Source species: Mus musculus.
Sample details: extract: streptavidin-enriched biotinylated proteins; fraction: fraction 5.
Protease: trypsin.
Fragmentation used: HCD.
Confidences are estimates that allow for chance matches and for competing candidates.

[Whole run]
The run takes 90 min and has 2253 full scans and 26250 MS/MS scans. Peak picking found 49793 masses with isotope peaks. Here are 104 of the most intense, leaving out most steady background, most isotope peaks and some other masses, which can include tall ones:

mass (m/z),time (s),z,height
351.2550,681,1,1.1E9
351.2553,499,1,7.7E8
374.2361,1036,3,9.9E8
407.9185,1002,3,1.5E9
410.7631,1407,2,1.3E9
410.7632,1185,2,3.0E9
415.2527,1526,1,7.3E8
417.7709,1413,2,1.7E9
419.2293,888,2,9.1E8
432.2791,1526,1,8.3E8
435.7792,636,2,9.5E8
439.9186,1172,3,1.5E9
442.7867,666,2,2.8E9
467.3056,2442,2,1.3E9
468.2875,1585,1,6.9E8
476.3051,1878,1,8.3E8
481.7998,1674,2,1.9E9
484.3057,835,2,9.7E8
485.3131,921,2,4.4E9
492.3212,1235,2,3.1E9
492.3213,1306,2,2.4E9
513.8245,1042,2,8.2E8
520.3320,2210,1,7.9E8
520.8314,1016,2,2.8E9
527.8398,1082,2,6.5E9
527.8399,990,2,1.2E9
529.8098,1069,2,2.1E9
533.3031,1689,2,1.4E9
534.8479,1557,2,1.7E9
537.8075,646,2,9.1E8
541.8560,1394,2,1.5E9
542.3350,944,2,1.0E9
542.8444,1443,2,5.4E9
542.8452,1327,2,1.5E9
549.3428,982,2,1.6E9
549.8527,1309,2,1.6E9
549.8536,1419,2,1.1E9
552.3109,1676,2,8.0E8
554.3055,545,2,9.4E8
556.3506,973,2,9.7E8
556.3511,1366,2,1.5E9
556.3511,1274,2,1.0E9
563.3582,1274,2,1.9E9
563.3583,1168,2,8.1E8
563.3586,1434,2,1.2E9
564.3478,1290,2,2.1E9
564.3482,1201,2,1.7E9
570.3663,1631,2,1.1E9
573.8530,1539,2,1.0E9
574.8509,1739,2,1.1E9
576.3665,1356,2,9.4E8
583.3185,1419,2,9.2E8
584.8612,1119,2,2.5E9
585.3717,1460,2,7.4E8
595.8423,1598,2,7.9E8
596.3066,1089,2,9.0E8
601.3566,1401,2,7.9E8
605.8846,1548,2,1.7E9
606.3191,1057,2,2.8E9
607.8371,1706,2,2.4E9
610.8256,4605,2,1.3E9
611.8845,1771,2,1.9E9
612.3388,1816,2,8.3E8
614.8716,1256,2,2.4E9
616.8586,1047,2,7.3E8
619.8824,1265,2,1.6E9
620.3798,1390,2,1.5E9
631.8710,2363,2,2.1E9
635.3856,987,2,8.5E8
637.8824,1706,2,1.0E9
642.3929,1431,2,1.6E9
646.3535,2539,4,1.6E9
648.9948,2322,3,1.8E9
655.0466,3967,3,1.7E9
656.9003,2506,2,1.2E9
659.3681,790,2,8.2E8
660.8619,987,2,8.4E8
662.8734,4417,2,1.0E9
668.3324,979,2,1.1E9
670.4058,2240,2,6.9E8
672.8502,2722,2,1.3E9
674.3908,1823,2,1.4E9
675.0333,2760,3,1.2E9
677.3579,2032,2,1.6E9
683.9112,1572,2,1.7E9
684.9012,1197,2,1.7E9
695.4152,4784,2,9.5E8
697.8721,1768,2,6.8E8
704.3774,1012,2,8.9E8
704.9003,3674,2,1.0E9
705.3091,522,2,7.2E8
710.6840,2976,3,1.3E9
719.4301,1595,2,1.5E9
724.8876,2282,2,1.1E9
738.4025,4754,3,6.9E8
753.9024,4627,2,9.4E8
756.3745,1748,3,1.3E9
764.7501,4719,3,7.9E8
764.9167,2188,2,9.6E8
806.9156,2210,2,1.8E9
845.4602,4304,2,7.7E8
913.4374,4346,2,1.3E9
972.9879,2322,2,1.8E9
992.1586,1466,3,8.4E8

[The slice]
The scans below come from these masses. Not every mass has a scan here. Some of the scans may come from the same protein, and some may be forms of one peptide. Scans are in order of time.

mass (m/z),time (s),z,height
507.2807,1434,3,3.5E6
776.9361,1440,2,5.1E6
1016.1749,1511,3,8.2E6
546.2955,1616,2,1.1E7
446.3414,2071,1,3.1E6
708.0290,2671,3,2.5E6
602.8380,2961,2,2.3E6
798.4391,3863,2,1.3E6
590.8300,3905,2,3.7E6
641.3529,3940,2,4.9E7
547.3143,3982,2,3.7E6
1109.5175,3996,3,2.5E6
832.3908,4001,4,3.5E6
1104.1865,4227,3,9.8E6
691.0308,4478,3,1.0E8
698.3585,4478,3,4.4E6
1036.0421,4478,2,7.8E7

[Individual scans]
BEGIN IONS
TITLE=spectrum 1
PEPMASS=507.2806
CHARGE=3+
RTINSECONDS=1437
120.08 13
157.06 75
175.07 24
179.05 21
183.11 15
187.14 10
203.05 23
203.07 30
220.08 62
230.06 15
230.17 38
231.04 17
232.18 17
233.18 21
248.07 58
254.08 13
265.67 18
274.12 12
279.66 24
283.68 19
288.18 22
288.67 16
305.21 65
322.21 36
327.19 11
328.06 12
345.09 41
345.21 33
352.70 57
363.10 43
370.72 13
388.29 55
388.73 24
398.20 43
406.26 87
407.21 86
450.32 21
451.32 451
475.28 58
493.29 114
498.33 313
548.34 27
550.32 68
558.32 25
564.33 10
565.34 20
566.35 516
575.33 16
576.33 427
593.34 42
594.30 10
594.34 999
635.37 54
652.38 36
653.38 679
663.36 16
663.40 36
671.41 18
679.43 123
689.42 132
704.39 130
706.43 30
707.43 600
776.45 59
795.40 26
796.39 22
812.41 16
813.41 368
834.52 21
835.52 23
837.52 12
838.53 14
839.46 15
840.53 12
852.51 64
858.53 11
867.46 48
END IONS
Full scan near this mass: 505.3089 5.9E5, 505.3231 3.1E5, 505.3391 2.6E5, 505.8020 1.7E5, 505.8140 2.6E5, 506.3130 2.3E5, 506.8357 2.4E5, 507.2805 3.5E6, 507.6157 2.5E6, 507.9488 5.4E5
Peak labels: y1 (451.32); y2 (566.35); y2++ (283.68); y3 (653.38); y3++ (327.19); y4 (813.41); y4++ (407.21); b1 (406.26); b2 (493.29); b3 (594.34); b4 (707.43); b5 (867.46); y2-H2O (548.34); y3-H2O (635.37); y4-H2O (795.40); y4-NH3 (796.39); y4-H2O++ (398.20); b2-H2O (475.28); b3-H2O (576.33); b4-H2O (689.42); a4 (679.43); a5 (839.46); int(SD-CO) (175.07); int(SD) (203.07); int(C(cam)S-CO) (220.08); int(C(cam)S-H2O) (230.06); int(C(cam)S) (248.07); int(IC(cam)) (274.12); int(C(cam)SD-H2O) (345.09); int(C(cam)SD) (363.10); whole tag (305.21)
Top hit: (tmtpro)-TSTIC(cam)SDK(tmtpro) (0.99)
Source protein: Sodium/potassium-transporting ATPase subunit alpha-3 (Atp1a3, Q6PIC6) (or a close relative)

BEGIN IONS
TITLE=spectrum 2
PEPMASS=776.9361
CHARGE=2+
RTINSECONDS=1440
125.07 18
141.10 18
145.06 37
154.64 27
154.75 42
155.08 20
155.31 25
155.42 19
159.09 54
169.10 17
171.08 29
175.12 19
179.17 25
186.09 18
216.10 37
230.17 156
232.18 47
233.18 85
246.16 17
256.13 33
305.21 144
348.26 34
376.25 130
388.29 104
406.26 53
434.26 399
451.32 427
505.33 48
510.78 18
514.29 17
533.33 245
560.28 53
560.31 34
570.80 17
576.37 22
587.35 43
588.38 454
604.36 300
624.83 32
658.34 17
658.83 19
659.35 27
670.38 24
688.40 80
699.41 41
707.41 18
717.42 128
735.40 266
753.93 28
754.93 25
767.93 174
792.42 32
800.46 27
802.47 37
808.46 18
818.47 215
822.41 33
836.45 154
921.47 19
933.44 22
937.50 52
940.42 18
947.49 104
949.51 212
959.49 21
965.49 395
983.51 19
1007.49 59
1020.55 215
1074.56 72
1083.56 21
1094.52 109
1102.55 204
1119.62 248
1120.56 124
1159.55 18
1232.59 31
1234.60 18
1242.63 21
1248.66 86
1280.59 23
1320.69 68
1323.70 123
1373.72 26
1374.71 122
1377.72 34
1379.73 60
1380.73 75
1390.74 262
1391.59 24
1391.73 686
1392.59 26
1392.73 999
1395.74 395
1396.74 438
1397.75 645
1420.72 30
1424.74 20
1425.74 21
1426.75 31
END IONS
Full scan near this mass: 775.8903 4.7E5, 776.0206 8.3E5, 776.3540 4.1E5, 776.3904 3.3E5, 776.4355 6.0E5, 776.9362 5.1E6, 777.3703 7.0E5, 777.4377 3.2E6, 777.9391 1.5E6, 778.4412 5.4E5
Peak labels: y1 (451.32); y2 (588.38); y3 (717.42); y4 (818.47); y5 (949.51); y6 (1020.55); y6++ (510.78); y7 (1119.62); y7++ (560.31); b1 (434.26); b2 (533.33); b3 (604.36); b4 (735.40); b5 (836.45); b6 (965.49); b7 (1102.55); y3-H2O (699.41); y4-H2O (800.46); b6-H2O (947.49); a1 (406.26); a2 (505.33); a3 (576.37); a4 (707.41); a5 (808.46); a6 (937.50); a7 (1074.56); p-H2O++ (767.93); whole tag (305.21)
Top hit: (tmtpro)-EVAMTEHK(tmtpro) (0.99)
Source protein: Sodium/potassium-transporting ATPase subunit alpha-3 (Atp1a3, Q6PIC6)

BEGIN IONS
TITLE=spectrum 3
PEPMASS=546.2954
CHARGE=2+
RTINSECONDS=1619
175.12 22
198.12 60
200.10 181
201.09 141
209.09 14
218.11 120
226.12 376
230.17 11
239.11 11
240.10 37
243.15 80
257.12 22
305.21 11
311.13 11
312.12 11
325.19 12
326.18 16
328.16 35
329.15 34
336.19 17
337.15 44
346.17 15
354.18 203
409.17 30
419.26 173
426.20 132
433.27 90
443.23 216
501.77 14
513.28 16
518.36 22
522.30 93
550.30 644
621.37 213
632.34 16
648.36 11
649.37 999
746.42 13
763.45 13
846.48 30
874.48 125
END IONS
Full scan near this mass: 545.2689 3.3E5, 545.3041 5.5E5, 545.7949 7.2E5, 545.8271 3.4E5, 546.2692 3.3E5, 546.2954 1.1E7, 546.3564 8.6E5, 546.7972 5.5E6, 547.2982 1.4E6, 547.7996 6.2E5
Peak labels: y2 (218.11); y3 (346.17); y4 (443.23); b1 (419.26); b2 (550.30); b3 (649.37); b4 (746.42); b5 (874.48); y2-H2O (200.10); y2-NH3 (201.09); y3-H2O (328.16); y3-NH3 (329.15); y4-NH3 (426.20); b3-NH3 (632.34); a2 (522.30); a3 (621.37); a5 (846.48); int(PQ-CO) (198.12); int(PQ) (226.12); int(QQ) (257.12); int(VPQ) (325.19); int(PQQ) (354.18); whole tag (305.21)
Top hit: (tmtpro)-NMVPQQA (0.98)
Source protein: Sodium/potassium-transporting ATPase subunit alpha-3 (Atp1a3, Q6PIC6) (or a close relative)

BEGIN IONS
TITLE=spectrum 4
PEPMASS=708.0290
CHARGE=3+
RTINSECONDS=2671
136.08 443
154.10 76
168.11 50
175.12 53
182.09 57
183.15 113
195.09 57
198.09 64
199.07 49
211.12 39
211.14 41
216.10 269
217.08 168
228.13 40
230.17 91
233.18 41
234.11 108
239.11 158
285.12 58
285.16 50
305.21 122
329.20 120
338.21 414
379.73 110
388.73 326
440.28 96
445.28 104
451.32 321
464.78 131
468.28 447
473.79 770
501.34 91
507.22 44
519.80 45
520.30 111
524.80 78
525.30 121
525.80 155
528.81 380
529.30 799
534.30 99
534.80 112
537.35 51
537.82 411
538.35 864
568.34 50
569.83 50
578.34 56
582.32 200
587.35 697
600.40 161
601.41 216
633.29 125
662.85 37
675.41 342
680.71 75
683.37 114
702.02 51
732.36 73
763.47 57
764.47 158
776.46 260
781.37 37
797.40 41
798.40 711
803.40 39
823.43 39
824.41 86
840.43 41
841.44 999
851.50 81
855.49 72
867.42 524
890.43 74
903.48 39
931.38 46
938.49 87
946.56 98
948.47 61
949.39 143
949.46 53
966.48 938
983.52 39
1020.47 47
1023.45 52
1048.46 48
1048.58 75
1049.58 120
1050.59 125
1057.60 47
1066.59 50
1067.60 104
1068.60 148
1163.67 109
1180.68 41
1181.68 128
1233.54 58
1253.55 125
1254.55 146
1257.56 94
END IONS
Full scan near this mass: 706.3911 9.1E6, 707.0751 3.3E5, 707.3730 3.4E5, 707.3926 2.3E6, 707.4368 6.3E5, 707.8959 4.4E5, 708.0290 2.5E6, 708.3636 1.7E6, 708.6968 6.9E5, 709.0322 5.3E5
Peak labels: y1 (451.32); y2 (538.35); y3 (675.41); y3++ (338.21); y4 (776.46); y4++ (388.73); y5++ (445.28); y6 (946.56); y6++ (473.79); y7++ (537.82); y8++ (587.35); y9++ (662.85); b1 (468.28); b2 (582.32); b3 (683.37); b4 (798.40); b5 (949.39); b6 (1048.46); b8 (1233.54); y3-H2O++ (329.20); y4-H2O++ (379.73); y6-H2O++ (464.78); y7-NH3 (1057.60); y7-H2O++ (528.81); y7-NH3++ (529.30); y8-H2O++ (578.34); b4-NH3 (781.37); b5-H2O (931.38); a1 (440.28); p-H2O+++ (702.02); int(NT-H2O) (198.09); int(TD-H2O) (199.07); int(TH-CO) (211.12); int(NT) (216.10); int(TD) (217.08); int(VQ) (228.13); int(TH) (239.11); int(VQG) (285.16); immonium Y (136.08); whole tag (305.21)
Top hit: (tmtpro)-YNTDC(triox)VQGLTHSK(tmtpro) (0.90)
Source protein: Sodium/potassium-transporting ATPase subunit alpha-3 (Atp1a3, Q6PIC6)

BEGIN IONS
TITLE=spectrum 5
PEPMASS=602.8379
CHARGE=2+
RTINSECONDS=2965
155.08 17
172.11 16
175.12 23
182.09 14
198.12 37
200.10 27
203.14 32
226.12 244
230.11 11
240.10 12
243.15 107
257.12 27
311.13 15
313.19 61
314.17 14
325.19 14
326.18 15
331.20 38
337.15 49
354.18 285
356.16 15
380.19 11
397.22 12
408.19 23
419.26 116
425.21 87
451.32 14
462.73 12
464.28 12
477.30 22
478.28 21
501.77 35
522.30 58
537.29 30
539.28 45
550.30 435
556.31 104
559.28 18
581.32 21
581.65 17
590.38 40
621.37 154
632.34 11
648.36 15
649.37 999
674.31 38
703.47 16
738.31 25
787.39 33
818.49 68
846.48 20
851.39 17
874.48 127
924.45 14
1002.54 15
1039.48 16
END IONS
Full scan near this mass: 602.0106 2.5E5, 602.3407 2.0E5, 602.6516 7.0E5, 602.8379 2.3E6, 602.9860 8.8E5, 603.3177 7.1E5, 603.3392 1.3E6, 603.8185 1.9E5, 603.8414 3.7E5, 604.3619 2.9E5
Relative to scan 3, this peptide measures about 113.09 Da heavier. Recurring here: that scan's b1, b2, b3 and b5. Shifted by that mass: scan 3's y2 to 331.20 (y3 here), y4 to 556.31 (y5 here).
Peak labels: y2 (203.14); y3 (331.20); y5 (556.31); b1 (419.26); b2 (550.30); b3 (649.37); b5 (874.48); b6 (1002.54); y3-H2O (313.19); y3-NH3 (314.17); y5-NH3 (539.28); b3-NH3 (632.34); a2 (522.30); a3 (621.37); a5 (846.48); int(QA-CO) (172.11); int(PQ-CO) (198.12); int(QA) (200.10); int(PQ) (226.12); int(QQ) (257.12); int(VPQ) (325.19); int(PQQ) (354.18); int(PQQA) (425.21)
Top hit: (tmtpro)-NMVPQQAL (0.98)
Source protein: Sodium/potassium-transporting ATPase subunit alpha-3 (Atp1a3, Q6PIC6) (or a close relative)

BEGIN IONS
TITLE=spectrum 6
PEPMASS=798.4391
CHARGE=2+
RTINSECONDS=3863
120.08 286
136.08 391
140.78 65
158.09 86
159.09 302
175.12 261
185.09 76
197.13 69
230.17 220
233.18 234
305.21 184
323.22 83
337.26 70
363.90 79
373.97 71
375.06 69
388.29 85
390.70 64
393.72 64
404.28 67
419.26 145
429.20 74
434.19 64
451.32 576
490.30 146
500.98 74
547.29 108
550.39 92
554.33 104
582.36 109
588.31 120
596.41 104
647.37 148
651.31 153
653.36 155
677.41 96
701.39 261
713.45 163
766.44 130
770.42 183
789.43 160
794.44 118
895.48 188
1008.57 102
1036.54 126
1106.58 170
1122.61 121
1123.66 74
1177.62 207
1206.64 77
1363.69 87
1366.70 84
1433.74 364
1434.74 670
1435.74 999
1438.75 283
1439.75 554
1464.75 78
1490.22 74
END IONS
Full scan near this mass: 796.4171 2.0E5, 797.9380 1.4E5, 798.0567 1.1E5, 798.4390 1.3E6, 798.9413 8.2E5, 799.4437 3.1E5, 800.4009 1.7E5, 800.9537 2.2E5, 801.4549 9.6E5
Peak labels: y1 (175.12); y6 (588.31); y7 (701.39); y10 (1106.58); y11 (1177.62); b1 (419.26); b2 (490.30); b3 (653.36); b4 (766.44); b5 (895.48); b6 (1008.57); b8 (1122.61); y1-NH3 (158.09); p-H2O++ (789.43); immonium Y (136.08); whole tag (305.21)
Top hit: (tmtpro)-NAYLELGGLGER (0.50) or (tmtpro)-NAYIELGGLGER (0.50)
I/L variants: identical fragment masses.
Source protein: Sodium/potassium-transporting ATPase subunit alpha-3 (Atp1a3, Q6PIC6) (or a close relative)

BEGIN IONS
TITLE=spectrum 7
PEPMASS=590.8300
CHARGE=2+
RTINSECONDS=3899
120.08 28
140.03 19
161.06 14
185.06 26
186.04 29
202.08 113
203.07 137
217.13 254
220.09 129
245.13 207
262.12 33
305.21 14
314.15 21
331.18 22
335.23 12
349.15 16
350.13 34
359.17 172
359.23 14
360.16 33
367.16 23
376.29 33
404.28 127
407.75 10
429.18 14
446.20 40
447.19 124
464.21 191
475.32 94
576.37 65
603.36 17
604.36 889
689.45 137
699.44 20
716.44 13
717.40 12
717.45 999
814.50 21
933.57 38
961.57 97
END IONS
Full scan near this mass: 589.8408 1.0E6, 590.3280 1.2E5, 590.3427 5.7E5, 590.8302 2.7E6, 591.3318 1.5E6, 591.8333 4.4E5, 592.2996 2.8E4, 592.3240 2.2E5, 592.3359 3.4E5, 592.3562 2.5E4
Peak labels: y2 (220.09); y3 (367.16); y4 (464.21); b1 (404.28); b2 (475.32); b3 (604.36); b4 (717.45); b5 (814.50); b6 (961.57); y2-H2O (202.08); y2-NH3 (203.07); y3-H2O (349.15); y3-NH3 (350.13); y4-H2O (446.20); y4-NH3 (447.19); b4-H2O (699.44); a1 (376.29); a3 (576.37); a4 (689.45); a6 (933.57); int(PF-CO) (217.13); int(PF) (245.13); int(FN) (262.12); int(PFN) (359.17); immonium F (120.08); whole tag (305.21)
Top hit: (tmtpro)-VAEIPFNS (0.99)
Source protein: Sodium/potassium-transporting ATPase subunit alpha-3 (Atp1a3, Q6PIC6) (or a close relative)

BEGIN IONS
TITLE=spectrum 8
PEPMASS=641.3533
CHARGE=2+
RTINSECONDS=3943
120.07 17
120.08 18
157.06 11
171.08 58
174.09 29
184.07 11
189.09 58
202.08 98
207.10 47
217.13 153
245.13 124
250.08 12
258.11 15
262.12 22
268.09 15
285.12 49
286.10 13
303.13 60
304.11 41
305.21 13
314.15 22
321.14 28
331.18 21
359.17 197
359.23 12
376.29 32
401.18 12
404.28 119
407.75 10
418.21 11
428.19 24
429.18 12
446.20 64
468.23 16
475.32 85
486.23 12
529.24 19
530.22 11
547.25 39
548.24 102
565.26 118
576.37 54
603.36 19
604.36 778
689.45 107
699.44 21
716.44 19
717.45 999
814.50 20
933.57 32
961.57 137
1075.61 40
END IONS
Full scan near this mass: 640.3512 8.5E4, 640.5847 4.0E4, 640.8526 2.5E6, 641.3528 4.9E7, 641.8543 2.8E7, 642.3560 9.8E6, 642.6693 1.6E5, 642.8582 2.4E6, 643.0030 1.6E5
Against scan 7, the neutral mass is about 101.05 Da heavier. Recurring here: scan 7's b1, b2, b3, b4, b5 and b6. Shifted by that mass: that scan's y2 to 321.14 (y3 here), y4 to 565.26 (y5 here).
Peak labels: y1 (120.07); y2 (207.10); y3 (321.14); y5 (565.26); b1 (404.28); b2 (475.32); b3 (604.36); b4 (717.45); b5 (814.50); b6 (961.57); b7 (1075.61); y2-H2O (189.09); y3-H2O (303.13); y3-NH3 (304.11); y5-H2O (547.25); y5-NH3 (548.24); b4-H2O (699.44); a1 (376.29); a3 (576.37); a4 (689.45); a6 (933.57); int(NS-CO) (174.09); int(NS-H2O) (184.07); int(NS) (202.08); int(PF-CO) (217.13); int(PF) (245.13); int(FN) (262.12); int(PFN) (359.17); int(PFNS) (446.20); immonium F (120.08); whole tag (305.21)
Top hit: (tmtpro)-VAEIPFNST (0.99)
Source protein: Sodium/potassium-transporting ATPase subunit alpha-3 (Atp1a3, Q6PIC6) (or a close relative)

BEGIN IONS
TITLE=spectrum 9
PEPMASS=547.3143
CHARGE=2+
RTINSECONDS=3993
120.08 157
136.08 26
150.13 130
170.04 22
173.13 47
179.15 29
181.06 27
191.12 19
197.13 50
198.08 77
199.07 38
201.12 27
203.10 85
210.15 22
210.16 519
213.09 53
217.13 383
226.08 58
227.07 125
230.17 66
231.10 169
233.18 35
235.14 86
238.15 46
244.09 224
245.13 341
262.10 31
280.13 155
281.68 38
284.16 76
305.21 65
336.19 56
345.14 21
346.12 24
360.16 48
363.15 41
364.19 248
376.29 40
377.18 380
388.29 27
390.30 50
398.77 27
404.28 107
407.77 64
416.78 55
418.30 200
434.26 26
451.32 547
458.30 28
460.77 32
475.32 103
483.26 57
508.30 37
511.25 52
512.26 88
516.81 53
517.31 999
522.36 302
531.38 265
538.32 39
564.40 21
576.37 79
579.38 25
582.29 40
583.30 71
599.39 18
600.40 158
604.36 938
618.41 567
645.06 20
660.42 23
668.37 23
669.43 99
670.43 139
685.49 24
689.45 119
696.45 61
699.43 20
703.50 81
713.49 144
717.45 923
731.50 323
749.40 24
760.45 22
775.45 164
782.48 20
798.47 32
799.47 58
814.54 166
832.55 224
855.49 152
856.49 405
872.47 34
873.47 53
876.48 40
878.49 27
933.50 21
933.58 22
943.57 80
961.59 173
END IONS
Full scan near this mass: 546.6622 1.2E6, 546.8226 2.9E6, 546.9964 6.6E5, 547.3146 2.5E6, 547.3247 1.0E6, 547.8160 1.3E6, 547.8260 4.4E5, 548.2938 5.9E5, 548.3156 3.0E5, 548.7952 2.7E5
Against scan 7, this peptide measures about 87.03 Da lighter. Recurring here: that scan's b1, b2, b3 and b4. Moved by the same mass: scan 7's y3 to 280.13 (y2 here), y4 to 377.18 (y3 here).
Peak labels: y2 (280.13); y3 (377.18); b1 (404.28); b2 (475.32); b3 (604.36); b4 (717.45); y3-NH3 (360.16); b4-H2O (699.43); a1 (376.29); a3 (576.37); a4 (689.45); immonium F (120.08); whole tag (305.21)
Top hit: (tmtpro)-VAEIPFN (0.95)
Source protein: Sodium/potassium-transporting ATPase subunit alpha-3 (Atp1a3, Q6PIC6) (or a close relative)

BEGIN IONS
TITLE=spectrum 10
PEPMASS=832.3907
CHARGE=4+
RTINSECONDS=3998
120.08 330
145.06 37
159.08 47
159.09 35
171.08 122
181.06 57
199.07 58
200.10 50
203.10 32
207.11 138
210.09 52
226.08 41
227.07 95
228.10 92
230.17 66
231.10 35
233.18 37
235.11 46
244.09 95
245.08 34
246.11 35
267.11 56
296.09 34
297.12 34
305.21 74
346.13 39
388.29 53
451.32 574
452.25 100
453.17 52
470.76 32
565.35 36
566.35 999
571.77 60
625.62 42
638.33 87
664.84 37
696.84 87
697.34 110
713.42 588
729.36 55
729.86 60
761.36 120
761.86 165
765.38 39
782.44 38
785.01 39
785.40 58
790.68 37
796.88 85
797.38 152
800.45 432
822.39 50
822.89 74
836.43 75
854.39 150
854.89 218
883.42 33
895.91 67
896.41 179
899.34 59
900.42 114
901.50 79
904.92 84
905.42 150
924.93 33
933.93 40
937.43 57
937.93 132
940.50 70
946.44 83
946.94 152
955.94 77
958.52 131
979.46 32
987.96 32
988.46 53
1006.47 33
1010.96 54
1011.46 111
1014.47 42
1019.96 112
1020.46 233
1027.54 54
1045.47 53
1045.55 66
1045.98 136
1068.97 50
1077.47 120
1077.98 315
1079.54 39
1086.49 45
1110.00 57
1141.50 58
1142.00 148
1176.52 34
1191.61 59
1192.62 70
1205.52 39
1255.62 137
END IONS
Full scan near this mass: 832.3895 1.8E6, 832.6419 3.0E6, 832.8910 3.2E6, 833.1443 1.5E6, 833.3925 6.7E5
Peak labels: y1 (451.32); y2 (566.35); y3 (713.42); y4 (800.45); y5 (901.50); y6 (958.52); y7 (1045.55); b1 (452.25); b2 (638.33); b3 (785.40); b4 (900.42); b5 (1014.47); b7 (1255.62); b8++ (696.84); b9++ (761.36); b10++ (796.88); b11++ (854.39); b12++ (904.92); b14++ (1019.96); b15++ (1077.47); b16++ (1141.50); y4-H2O (782.44); y6-H2O (940.50); y6-H2O++ (470.76); y7-H2O (1027.54); b4-CH4SO (836.43); b7-CH4SO (1191.61); b12-H2O++ (895.91); b13-H2O++ (946.44); b14-H2O++ (1010.96); b14-NH3++ (1011.46); b15-NH3++ (1068.97); b17-NH3++ (1176.52); int(SG) (145.06); int(GT) (159.08); int(TT) (203.10); int(SF-CO) (207.11); int(ED-H2O) (227.07); int(SGT-H2O) (228.10); int(TE) (231.10); int(SF) (235.11); int(DQ) (244.09); int(ED) (245.08); int(SGT) (246.11); int(HE) (267.11); int(TED) (346.13); int(HEAD) (453.17); immonium F (120.08); immonium W (159.09); whole tag (305.21); b8++ isotope (697.34); b9++ isotope (761.86); b10++ isotope (797.38); b11++ isotope (854.89); b12++ isotope (905.42); b13-H2O++ isotope (946.94); b14++ isotope (1020.46); b16++ isotope (1142.00); b7-CH4SO isotope (1192.62)
Top hit: (tmtpro)-M(ox)WFDNQIHEADTTEDQSGTSFDK(tmtpro) (0.99)
Source protein: Sodium/potassium-transporting ATPase subunit alpha-3 (Atp1a3, Q6PIC6)

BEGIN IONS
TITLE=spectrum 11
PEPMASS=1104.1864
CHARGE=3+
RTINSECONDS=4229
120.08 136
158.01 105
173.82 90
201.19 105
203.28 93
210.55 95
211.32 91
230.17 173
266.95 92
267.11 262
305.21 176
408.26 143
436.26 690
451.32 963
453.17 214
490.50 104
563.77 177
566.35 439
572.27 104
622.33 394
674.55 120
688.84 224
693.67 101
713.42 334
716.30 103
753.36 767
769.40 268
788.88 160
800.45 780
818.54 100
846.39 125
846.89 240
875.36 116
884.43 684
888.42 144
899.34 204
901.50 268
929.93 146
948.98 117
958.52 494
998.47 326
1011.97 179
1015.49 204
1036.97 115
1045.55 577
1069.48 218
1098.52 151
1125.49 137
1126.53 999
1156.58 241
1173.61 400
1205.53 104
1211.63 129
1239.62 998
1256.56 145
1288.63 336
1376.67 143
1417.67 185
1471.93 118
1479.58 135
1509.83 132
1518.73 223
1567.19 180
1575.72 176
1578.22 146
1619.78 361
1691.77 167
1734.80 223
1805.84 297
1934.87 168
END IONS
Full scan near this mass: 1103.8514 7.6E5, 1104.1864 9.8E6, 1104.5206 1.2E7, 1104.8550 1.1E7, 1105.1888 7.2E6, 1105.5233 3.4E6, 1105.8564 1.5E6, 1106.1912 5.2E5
Compared with scan 10, the neutral mass is about 16.00 Da lighter. Recurring here: that scan's y1, y2, y3, y4, y5, y6 and y7. Shifted by that mass: that scan's b1 to 436.26, b2 to 622.33, b3 to 769.40, b4 to 884.43, b5 to 998.47.
Peak labels: y1 (451.32); y2 (566.35); y3 (713.42); y4 (800.45); y5 (901.50); y6 (958.52); y7 (1045.55); y8 (1173.61); y9 (1288.63); y10 (1417.67); y11 (1518.73); y12 (1619.78); y13 (1734.80); y14 (1805.84); y15 (1934.87); b1 (436.26); b2 (622.33); b3 (769.40); b4 (884.43); b5 (998.47); b6 (1126.53); b7 (1239.62); b8 (1376.67); b8++ (688.84); b9++ (753.36); b10++ (788.88); b11 (1691.77); b11++ (846.39); b14++ (1011.97); b15++ (1069.48); b18++ (1205.53); y8-NH3 (1156.58); a1 (408.26); a7 (1211.63); p-NH3+++ (1098.52); int(HE) (267.11); int(HEAD) (453.17); immonium F (120.08); whole tag (305.21); b11++ isotope (846.89)
Top hit: (tmtpro)-MWFDNQIHEADTTEDQSGTSFDK(tmtpro) (0.99)
Source protein: Sodium/potassium-transporting ATPase subunit alpha-3 (Atp1a3, Q6PIC6)

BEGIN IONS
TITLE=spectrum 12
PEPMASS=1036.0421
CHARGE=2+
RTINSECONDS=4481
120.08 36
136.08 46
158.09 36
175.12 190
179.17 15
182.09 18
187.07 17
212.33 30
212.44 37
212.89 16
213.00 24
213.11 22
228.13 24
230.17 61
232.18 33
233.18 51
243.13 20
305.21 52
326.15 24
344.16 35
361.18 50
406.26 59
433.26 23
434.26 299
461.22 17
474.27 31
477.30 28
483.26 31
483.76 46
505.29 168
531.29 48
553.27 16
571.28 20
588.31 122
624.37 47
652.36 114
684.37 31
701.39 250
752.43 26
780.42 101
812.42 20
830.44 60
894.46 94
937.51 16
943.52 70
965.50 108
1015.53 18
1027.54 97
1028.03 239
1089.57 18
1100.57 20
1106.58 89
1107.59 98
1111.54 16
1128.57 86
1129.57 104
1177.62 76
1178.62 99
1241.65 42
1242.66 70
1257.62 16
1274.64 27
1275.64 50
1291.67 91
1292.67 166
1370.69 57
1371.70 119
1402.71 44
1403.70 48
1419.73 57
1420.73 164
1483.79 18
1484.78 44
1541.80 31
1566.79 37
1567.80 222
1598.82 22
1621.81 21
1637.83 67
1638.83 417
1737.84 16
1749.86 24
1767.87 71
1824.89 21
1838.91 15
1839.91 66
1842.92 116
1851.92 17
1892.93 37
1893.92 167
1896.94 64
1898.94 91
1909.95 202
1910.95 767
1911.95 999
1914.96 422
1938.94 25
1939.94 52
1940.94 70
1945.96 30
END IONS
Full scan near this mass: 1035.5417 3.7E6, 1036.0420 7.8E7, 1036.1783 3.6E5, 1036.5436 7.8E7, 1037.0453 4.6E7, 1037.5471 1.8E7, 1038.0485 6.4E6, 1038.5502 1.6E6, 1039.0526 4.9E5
Peak labels: y1 (175.12); y3 (361.18); y4 (474.27); y5 (531.29); y6 (588.31); y7 (701.39); y8 (830.44); y9 (943.52); y10 (1106.58); y11 (1177.62); y12 (1291.67); y13 (1419.73); y14 (1566.79); y15 (1637.83); b1 (434.26); b2 (505.29); b3 (652.36); b4 (780.42); b5 (894.46); b6 (965.50); b7 (1128.57); b8 (1241.65); b9 (1370.69); b10 (1483.79); y1-NH3 (158.09); y3-NH3 (344.16); y6-NH3 (571.28); y7-NH3 (684.37); y8-H2O (812.42); y12-NH3 (1274.64); y13-NH3 (1402.71); b7-NH3 (1111.54); a1 (406.26); a2 (477.30); a3 (624.37); a4 (752.43); a6 (937.51); a7 (1100.57); p-NH3++ (1027.54); int(LGG) (228.13); int(AFQN) (461.22); immonium F (120.08); immonium Y (136.08); whole tag (305.21); y10 isotope (1107.59); b7 isotope (1129.57); y11 isotope (1178.62); y13-NH3 isotope (1403.70)
Top hit: (tmtpro)-EAFQNAYLELGGLGER (0.99)
Source protein: Sodium/potassium-transporting ATPase subunit alpha-3 (Atp1a3, Q6PIC6)

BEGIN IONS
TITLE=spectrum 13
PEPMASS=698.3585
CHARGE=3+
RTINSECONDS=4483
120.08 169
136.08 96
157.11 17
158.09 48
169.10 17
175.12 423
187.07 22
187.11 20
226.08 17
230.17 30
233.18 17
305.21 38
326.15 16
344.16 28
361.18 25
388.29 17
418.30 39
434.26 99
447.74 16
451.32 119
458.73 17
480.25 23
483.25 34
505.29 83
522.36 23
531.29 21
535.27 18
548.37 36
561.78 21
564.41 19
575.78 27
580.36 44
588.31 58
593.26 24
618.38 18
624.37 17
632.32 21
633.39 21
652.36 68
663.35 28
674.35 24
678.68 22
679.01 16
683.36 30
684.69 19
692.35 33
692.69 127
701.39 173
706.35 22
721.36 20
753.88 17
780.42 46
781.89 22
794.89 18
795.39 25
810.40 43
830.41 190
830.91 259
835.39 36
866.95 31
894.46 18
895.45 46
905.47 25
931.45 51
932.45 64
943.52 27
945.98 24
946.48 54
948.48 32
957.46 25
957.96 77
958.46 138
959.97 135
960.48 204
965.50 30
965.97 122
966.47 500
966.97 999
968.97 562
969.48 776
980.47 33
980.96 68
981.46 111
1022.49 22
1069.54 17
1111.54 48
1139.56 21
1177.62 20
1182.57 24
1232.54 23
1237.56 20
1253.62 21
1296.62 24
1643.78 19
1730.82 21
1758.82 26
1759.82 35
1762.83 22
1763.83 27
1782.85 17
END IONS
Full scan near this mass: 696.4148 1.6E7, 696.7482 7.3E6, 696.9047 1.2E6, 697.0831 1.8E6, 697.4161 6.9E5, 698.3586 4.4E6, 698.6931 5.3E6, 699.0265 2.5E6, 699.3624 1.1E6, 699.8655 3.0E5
Compared with scan 12, this peptide measures about 21.98 Da heavier. The peaks in common include that scan's b4, b5, b6, y1, y3, y5, y6 and y7.
Peak labels: y1 (175.12); y3 (361.18); y5 (531.29); y6 (588.31); y7 (701.39); y9++ (483.25); y13++ (721.36); y14++ (794.89); y15++ (830.41); b1 (434.26); b2 (505.29); b3 (652.36); b4 (780.42); b5 (894.46); b6 (965.50); y1-H2O (157.11); y1-NH3 (158.09); y3-NH3 (344.16); y8-NH3 (835.39); y11-NH3 (1182.57); y12-NH3 (1296.62); b6-NH3 (948.48); b7-NH3 (1111.54); a3 (624.37); p-H2O+++ (692.35); p-NH3+++ (692.69); immonium F (120.08); immonium Y (136.08); whole tag (305.21); y14++ isotope (795.39); y15++ isotope (830.91)
Top hit: (tmtpro)-EAFQNAYLELGGLGER with a sodium ion in place of a proton (+21.982 Da) (unlocalised) (0.90)
Source protein: Sodium/potassium-transporting ATPase subunit alpha-3 (Atp1a3, Q6PIC6)

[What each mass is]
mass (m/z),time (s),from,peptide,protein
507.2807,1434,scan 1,(tmtpro)-TSTIC(cam)SDK(tmtpro),Atp1a3 (or a close relative)
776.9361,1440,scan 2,(tmtpro)-EVAMTEHK(tmtpro),Atp1a3
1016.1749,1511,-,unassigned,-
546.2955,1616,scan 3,(tmtpro)-NMVPQQA,Atp1a3 (or a close relative)
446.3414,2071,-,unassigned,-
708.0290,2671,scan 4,(tmtpro)-YNTDC(triox)VQGLTHSK(tmtpro),Atp1a3
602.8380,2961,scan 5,(tmtpro)-NMVPQQAL,Atp1a3 (or a close relative)
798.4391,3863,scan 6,(tmtpro)-NAYLELGGLGER (I or L uncertain),Atp1a3 (or a close relative)
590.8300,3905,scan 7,(tmtpro)-VAEIPFNS,Atp1a3 (or a close relative)
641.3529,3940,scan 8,(tmtpro)-VAEIPFNST,Atp1a3 (or a close relative)
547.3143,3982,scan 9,(tmtpro)-VAEIPFN,Atp1a3 (or a close relative)
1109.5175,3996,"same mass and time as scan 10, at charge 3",(tmtpro)-M(ox)WFDNQIHEADTTEDQSGTSFDK(tmtpro),Atp1a3
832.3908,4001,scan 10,(tmtpro)-M(ox)WFDNQIHEADTTEDQSGTSFDK(tmtpro),Atp1a3
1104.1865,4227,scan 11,(tmtpro)-MWFDNQIHEADTTEDQSGTSFDK(tmtpro),Atp1a3
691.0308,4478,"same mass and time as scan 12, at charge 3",(tmtpro)-EAFQNAYLELGGLGER,Atp1a3
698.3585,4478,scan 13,(tmtpro)-EAFQNAYLELGGLGER + a sodium ion in place of a proton (+21.982 Da) (site open),Atp1a3
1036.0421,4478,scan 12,(tmtpro)-EAFQNAYLELGGLGER,Atp1a3

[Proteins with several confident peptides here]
- Scans 1, 2, 3, 4, 5, 6, 7, 8, 9, 10, 11, 12 and 13: 11 peptides of Sodium/potassium-transporting ATPase subunit alpha-3 (Atp1a3, Q6PIC6). These scans cover residues 28-35, 45-57, 153-160, 360-367, 381-403, 467-475 and 526-541 of its 1013 residues. 7 of the peptides could also come from a close relative.